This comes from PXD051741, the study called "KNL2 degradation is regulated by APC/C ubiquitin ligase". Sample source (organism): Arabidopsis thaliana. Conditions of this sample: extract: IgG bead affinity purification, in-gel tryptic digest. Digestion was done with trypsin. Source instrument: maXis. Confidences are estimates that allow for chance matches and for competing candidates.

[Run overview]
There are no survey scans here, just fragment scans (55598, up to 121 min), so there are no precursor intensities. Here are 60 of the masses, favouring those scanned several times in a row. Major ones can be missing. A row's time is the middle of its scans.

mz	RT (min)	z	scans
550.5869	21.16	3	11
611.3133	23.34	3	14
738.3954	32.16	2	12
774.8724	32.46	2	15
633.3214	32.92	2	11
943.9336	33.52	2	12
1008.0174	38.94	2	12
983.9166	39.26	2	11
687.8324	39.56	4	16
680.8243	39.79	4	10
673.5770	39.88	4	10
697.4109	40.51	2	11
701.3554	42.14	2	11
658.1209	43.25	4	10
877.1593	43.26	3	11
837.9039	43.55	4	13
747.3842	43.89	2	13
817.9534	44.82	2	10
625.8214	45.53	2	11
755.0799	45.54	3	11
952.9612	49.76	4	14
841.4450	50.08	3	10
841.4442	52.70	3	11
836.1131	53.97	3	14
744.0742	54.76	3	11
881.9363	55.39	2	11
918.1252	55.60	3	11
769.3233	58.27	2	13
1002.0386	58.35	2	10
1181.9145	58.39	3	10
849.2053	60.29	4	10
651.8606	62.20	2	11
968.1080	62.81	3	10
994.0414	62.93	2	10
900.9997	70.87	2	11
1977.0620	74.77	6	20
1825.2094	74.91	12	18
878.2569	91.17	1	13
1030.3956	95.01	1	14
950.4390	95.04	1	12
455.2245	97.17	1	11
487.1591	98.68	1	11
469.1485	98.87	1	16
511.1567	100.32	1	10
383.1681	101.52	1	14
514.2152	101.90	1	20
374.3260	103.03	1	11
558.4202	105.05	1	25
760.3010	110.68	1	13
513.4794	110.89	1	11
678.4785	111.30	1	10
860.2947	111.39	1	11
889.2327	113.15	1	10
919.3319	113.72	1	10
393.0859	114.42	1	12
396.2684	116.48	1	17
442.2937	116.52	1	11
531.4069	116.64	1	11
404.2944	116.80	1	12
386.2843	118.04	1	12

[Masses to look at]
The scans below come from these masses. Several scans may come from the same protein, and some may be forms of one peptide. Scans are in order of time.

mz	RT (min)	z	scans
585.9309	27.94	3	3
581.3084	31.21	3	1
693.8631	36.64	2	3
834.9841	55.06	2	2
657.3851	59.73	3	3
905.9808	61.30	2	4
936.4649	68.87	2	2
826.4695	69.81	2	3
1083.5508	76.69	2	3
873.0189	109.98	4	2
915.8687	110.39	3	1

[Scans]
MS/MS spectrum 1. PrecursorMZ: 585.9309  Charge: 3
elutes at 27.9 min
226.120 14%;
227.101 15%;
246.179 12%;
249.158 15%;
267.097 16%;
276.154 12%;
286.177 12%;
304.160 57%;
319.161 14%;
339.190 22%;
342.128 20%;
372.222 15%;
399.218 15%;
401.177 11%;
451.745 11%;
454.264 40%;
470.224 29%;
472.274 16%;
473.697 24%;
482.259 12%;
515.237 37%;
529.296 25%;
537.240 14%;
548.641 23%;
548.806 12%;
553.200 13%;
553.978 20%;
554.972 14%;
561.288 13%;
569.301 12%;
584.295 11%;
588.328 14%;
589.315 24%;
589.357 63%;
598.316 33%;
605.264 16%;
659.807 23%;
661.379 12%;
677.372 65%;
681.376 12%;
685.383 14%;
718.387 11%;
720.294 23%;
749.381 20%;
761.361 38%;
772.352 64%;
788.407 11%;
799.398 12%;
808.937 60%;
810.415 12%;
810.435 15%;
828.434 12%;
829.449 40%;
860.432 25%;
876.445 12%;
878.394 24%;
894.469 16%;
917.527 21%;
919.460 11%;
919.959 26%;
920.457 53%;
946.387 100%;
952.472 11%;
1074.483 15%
Fragment matches: 946.387 is y7; 772.352 is y12++; 304.160 is y2; 515.237 is y12+++; 598.316 is internal PEDKK; 470.224 is internal PEDK; 473.697 is y7++; 878.394 is p++; 720.294 is y5; 342.128 is internal DPE; 605.264 is y4; 1074.483 is y8; 372.222 is internal DKK; 401.177 is y3-H2O
Possible sequences:
* PDPEDKKPEDWDER (fairly high, 90%)
From: Calnexin homolog 1 (CNX1, P29402) (or a close relative)

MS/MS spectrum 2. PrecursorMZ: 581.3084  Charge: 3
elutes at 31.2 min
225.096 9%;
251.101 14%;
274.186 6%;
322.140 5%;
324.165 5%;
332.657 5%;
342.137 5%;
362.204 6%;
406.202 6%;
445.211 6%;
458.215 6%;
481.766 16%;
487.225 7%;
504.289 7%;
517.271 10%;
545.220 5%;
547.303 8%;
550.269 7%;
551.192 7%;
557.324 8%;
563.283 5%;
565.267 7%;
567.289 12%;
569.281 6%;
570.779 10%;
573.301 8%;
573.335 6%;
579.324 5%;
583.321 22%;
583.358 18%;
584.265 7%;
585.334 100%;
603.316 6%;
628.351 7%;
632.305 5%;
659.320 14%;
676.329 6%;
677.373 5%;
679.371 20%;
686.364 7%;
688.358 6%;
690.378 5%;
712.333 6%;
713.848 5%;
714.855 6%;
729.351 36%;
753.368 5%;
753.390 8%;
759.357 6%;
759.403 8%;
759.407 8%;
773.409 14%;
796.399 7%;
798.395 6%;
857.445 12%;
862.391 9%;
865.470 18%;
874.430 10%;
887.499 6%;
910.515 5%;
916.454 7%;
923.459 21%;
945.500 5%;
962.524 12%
Fragment matches: 729.351 is y6; 659.320 is b6; 857.445 is y7; 517.271 is y4; 225.096 is b2; 759.407 is y13++; 547.303 is b10-NH3++; 487.225 is b4; 628.351 is y11++; 274.186 is y2; 712.333 is y6-NH3; 632.305 is y5; 324.165 is b3
Possible sequences:
* SHVYTAILKPDNEVR (fairly high, 90%)
From: Calnexin homolog 1 (CNX1, P29402)

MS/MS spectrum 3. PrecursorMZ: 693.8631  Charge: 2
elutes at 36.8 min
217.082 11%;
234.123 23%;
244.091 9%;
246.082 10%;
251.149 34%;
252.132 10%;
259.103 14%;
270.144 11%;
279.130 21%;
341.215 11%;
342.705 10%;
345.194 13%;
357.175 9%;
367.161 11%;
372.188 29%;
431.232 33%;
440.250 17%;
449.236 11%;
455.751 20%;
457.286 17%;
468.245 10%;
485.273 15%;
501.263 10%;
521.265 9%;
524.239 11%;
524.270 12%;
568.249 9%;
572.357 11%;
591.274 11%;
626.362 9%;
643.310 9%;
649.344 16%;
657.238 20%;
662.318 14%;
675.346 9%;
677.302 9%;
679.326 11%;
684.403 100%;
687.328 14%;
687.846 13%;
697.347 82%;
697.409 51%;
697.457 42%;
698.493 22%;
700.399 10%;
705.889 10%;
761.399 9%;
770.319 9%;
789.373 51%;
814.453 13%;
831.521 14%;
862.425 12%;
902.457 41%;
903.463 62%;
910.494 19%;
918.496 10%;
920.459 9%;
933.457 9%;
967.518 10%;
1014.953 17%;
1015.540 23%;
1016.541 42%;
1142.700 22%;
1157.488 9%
Fragment matches: 789.373 is y7; 902.457 is y8; 372.188 is b4; 1015.540 is y9; 485.273 is b5; 259.103 is b3; 468.245 is b5-NH3
Possible sequences:
* GSNLLIDNEGNLK (fairly high, 90%)
From: Cyclin-dependent kinase C-2 (CDKC-2, Q8W4P1) (or a close relative)

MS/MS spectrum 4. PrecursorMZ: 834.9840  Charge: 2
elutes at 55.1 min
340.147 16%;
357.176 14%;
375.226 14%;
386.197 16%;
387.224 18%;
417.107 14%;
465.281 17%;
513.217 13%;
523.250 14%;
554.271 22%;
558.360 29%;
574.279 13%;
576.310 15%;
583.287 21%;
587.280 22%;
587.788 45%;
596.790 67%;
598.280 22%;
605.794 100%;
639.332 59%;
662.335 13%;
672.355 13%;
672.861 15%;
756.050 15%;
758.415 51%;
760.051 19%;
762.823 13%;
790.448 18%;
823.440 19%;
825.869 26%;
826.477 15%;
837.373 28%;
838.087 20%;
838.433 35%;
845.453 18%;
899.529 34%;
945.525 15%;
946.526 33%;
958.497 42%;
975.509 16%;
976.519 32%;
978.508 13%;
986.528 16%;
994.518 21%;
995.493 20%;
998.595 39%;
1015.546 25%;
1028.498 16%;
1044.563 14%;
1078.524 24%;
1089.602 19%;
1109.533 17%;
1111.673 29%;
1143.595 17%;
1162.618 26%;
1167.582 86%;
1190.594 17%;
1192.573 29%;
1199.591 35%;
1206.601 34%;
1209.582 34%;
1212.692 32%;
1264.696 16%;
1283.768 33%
Fragment matches: 998.595 is y9; 899.529 is y8; 1283.768 is y12; 558.360 is y5; 1111.673 is y10; 994.518 is b10-H2O; 1264.696 is b13-NH3; 386.197 is b4; 826.477 is p-NH3++
Possible sequences:
* QSAVATLVNQVAVLQK (fairly high, 90%)
From: non-specific serine/threonine protein kinase (AT9943_LOCUS12805, A0A7G2EUW0)

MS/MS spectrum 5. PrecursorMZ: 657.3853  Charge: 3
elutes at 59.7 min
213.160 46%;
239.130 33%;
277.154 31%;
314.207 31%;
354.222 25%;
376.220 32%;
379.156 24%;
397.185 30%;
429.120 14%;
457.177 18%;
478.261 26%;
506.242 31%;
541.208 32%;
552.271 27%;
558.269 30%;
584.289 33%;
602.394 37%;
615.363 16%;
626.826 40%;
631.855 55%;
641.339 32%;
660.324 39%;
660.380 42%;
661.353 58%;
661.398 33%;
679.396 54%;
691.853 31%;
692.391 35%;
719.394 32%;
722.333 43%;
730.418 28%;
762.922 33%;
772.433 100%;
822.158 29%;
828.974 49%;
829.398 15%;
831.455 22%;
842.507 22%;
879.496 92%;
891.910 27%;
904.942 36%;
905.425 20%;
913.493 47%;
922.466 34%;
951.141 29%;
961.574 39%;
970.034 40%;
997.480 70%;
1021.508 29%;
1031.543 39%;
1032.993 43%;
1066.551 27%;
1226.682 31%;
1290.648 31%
Fragment matches: 772.433 is y13++; 879.496 is y15++; 679.396 is y12++; 828.974 is y14++; 213.160 is b2; 602.394 is y6; 376.220 is y4; 314.207 is b3
Possible sequences:
* VITLWYRPPELLLGATK (fairly high, 90%)
From: Cyclin-dependent kinase C-2 (CDKC-2, Q8W4P1) (or a close relative)

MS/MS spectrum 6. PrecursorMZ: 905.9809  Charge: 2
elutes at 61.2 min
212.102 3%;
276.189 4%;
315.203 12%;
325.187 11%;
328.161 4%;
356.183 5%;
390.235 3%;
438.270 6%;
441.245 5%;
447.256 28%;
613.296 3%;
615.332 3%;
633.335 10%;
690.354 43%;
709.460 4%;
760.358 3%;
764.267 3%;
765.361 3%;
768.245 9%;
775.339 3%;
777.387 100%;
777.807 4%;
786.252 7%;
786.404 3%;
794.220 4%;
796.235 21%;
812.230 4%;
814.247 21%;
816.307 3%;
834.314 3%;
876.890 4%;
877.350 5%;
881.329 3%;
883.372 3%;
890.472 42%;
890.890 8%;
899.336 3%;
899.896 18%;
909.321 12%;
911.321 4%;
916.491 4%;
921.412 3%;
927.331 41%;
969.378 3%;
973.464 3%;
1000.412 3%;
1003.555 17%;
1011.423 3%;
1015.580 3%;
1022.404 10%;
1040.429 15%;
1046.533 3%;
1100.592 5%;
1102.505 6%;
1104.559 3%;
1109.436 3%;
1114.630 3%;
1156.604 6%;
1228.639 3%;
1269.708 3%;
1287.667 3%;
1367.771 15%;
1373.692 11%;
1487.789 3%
Fragment matches: 315.203 is y3; 325.187 is b3; 1373.692 is y13; 438.270 is b4; 1102.505 is b10; 1100.592 is y10; 709.460 is y7; 615.332 is y11++; 973.464 is b9; 212.102 is b2
Possible sequences:
* (+26.02)-ANLLSGEDFEPALIPAK (low, 40%)
* something else (low, 60%)
From: Calnexin homolog 1 (CNX1, P29402), if the peptide is right

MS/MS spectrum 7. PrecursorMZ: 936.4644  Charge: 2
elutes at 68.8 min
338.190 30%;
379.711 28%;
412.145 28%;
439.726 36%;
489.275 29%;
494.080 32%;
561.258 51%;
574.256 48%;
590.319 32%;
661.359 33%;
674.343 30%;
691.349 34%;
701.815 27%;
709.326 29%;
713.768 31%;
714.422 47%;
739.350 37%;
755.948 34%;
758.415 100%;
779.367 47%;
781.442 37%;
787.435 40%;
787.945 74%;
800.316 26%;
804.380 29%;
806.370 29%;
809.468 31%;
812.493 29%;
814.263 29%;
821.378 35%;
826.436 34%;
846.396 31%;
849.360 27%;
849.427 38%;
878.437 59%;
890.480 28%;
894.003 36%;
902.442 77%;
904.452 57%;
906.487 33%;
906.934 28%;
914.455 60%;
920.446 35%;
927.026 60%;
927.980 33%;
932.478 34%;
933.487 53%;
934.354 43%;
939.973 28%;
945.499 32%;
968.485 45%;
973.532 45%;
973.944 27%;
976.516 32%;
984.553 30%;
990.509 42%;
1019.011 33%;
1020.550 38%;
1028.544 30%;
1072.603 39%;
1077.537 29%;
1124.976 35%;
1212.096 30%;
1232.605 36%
Fragment matches: 561.258 is y4; 779.367 is y13-NH3++; 973.532 is y8; 787.435 is y6; 1072.603 is y9; 674.343 is y5; 800.316 is b7
Possible sequences:
* (+42.01)-AAIEEDEVSVILEEQR (fairly high, 90%)
From: non-specific serine/threonine protein kinase (AT9943_LOCUS12805, A0A7G2EUW0)

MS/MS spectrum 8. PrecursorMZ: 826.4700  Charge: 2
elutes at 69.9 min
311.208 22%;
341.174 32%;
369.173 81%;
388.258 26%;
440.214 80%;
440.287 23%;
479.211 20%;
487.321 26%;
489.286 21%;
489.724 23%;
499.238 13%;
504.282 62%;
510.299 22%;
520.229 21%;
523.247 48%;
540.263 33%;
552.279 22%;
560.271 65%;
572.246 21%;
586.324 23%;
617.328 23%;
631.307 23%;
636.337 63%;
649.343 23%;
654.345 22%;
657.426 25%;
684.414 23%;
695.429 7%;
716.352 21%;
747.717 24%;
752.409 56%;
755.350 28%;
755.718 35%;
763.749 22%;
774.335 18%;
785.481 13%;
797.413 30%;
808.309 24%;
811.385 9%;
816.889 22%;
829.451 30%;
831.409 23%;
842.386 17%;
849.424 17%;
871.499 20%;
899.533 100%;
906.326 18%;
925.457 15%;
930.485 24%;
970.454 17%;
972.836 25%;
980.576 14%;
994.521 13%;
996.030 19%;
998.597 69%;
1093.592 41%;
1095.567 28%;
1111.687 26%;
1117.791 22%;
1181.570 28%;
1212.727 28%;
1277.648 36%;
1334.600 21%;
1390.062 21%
Against scan 4, the neutral mass is about 17.03 Da lighter. Recurring here: that scan's y8, y9 and y10. Shifted by that mass: that scan's b4 to 369.173.
Fragment matches: 899.533 is y8; 369.173 is b4; 440.214 is b5; 998.597 is y9; 636.337 is b7-H2O; 523.247 is b6-H2O; 1212.727 is y11; 487.321 is y4; 388.258 is y3; 1111.687 is y10; 657.426 is y6; 654.345 is b7; 785.481 is y7
Possible sequences:
* (-17.03)-QSAVATLVNQVAVLQK (high, 99%)
From: non-specific serine/threonine protein kinase (AT9943_LOCUS12805, A0A7G2EUW0)

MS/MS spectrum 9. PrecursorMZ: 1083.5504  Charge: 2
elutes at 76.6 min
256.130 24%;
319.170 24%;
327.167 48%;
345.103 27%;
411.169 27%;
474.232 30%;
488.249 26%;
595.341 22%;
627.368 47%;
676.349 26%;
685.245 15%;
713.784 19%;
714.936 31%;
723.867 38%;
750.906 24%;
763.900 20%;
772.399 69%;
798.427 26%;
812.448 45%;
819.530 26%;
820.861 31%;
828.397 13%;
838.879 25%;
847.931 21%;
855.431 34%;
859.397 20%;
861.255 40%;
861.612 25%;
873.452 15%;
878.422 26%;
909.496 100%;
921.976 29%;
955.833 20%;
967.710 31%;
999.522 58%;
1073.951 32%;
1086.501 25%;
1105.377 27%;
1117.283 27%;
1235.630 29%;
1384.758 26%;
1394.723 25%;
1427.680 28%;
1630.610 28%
Fragment matches: 909.496 is y8; 772.399 is b8; 999.522 is b10; 327.167 is b4; 812.448 is y7; 474.232 is b5; 1394.723 is y12; 319.170 is y3; 256.130 is b3
Possible sequences:
* (+42.01)-AAAAFGQLNLEEPPPIWGSR (fairly high, 90%)
From: Cyclin-dependent kinase C-2 (CDKC-2, Q8W4P1)

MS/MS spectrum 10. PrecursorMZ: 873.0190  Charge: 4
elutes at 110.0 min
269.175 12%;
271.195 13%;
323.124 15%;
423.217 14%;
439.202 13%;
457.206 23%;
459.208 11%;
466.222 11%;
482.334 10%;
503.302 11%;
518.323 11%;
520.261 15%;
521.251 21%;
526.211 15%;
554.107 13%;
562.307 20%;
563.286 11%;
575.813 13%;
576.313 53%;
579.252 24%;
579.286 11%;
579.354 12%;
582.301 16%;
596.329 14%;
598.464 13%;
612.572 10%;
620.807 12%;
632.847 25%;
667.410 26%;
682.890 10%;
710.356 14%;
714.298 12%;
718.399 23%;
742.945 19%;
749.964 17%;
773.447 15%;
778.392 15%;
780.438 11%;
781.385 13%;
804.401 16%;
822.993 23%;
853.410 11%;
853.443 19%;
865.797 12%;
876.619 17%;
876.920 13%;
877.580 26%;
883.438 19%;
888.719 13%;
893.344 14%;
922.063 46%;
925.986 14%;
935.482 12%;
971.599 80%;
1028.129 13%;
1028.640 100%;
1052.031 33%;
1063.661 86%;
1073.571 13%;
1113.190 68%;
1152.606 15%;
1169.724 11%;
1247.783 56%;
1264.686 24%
Fragment matches: 1063.661 is y19++; 971.599 is y17++; 1113.190 is y20++; 1247.783 is y23++; 922.063 is y16++; 667.410 is y12-NH3++; 1264.686 is b12; 822.993 is y14++; 457.206 is b4; 1028.129 is y18++; 781.385 is b7; 439.202 is b4-H2O; 1169.724 is y21++
Possible sequences:
* AEQQPNLTIGVLVAIVVVFFSLFLKLIFGGKK (fairly high, 90%)
From: Calnexin homolog 1 (CNX1, P29402)

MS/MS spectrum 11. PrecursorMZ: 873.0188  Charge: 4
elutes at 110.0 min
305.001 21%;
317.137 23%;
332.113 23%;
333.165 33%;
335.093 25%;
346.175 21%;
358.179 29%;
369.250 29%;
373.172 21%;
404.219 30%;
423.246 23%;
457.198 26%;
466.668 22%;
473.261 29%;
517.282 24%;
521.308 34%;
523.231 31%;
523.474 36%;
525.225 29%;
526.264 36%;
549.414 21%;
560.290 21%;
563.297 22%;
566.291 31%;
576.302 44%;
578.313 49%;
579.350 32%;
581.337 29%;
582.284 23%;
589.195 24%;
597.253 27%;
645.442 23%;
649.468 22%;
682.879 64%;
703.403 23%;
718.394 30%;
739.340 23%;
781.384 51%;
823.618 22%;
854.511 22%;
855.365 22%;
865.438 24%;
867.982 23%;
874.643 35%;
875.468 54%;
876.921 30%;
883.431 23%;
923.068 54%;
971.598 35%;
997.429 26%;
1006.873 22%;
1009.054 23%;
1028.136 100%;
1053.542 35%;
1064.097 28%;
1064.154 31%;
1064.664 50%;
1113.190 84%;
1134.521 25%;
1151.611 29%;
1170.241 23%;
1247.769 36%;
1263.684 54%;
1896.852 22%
Same precursor as scan 10 and at about the same time. Recurring here: that scan's b4, b7, y17++, y18++, y20++ and y23++.
Fragment matches: 1028.136 is y18++; 1113.190 is y20++; 781.384 is b7; 1247.769 is y23++; 971.598 is y17++; 1151.611 is b11; 457.198 is b4
Possible sequences:
* AEQQPNLTIGVLVAIVVVFFSLFLKLIFGGKK (low, 60%)
* something else (low, 40%)
From: Calnexin homolog 1 (CNX1, P29402), if the peptide is right

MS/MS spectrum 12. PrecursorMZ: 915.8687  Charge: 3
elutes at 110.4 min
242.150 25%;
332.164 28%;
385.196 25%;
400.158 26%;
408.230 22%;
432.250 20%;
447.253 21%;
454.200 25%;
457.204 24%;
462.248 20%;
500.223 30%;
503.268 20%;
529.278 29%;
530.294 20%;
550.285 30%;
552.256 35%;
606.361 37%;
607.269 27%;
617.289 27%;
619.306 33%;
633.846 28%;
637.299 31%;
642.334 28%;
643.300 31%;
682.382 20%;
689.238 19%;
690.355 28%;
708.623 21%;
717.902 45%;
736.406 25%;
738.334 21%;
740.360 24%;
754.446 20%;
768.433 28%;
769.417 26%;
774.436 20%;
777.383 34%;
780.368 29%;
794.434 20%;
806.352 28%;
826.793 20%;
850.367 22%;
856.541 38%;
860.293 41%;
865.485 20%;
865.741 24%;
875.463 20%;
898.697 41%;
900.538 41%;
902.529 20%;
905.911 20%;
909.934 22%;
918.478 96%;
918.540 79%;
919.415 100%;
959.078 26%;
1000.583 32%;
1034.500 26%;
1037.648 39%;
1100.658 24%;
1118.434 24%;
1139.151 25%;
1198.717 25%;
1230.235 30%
Fragment matches: 1000.583 is y8; 1198.717 is y10; 457.204 is b4; 754.446 is y6
Possible sequences:
* AEQQPNLTIGVLVAIVVVFFSLFLK (low, 60%)
* something else (low, 40%)
From: Calnexin homolog 1 (CNX1, P29402), if the peptide is right

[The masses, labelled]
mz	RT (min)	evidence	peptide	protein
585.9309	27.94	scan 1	PDPEDKKPEDWDER	CNX1 (or a close relative)
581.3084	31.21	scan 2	SHVYTAILKPDNEVR	CNX1
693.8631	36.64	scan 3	GSNLLIDNEGNLK	CDKC-2 (or a close relative)
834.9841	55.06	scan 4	QSAVATLVNQVAVLQK	non-specific serine/threonine protein kinase (A0A7G2EUW0)
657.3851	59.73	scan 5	VITLWYRPPELLLGATK	CDKC-2 (or a close relative)
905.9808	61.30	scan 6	(+26.02)-ANLLSGEDFEPALIPAK (only a guess)	CNX1, if the peptide is right
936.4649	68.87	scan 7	(+42.01)-AAIEEDEVSVILEEQR	non-specific serine/threonine protein kinase (A0A7G2EUW0)
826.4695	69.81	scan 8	(-17.03)-QSAVATLVNQVAVLQK	non-specific serine/threonine protein kinase (A0A7G2EUW0)
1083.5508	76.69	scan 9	(+42.01)-AAAAFGQLNLEEPPPIWGSR	CDKC-2
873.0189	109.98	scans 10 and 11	AEQQPNLTIGVLVAIVVVFFSLFLKLIFGGKK	CNX1
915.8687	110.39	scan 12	AEQQPNLTIGVLVAIVVVFFSLFLK (uncertain)	CNX1, if the peptide is right

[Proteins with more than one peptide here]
- Scans 1, 2 and 10: 3 peptides of Calnexin homolog 1 (CNX1, P29402). These scans cover residues 180-194, 224-237 and 459-490 of its 530 residues. 1 of the peptides could also come from a close relative. Scans 6, 11 and 12 may belong here too.
- Scans 3, 5 and 9: 3 peptides of Cyclin-dependent kinase C-2 (CDKC-2, Q8W4P1). These scans cover residues 2-21, 167-179 and 201-217 of its 513 residues. 2 of the peptides could also come from a close relative.
- Scans 4, 7 and 8: 2 peptides of non-specific serine/threonine protein kinase (AT9943_LOCUS12805, A0A7G2EUW0). These scans cover residues 2-17 and 251-266 of its 1269 residues.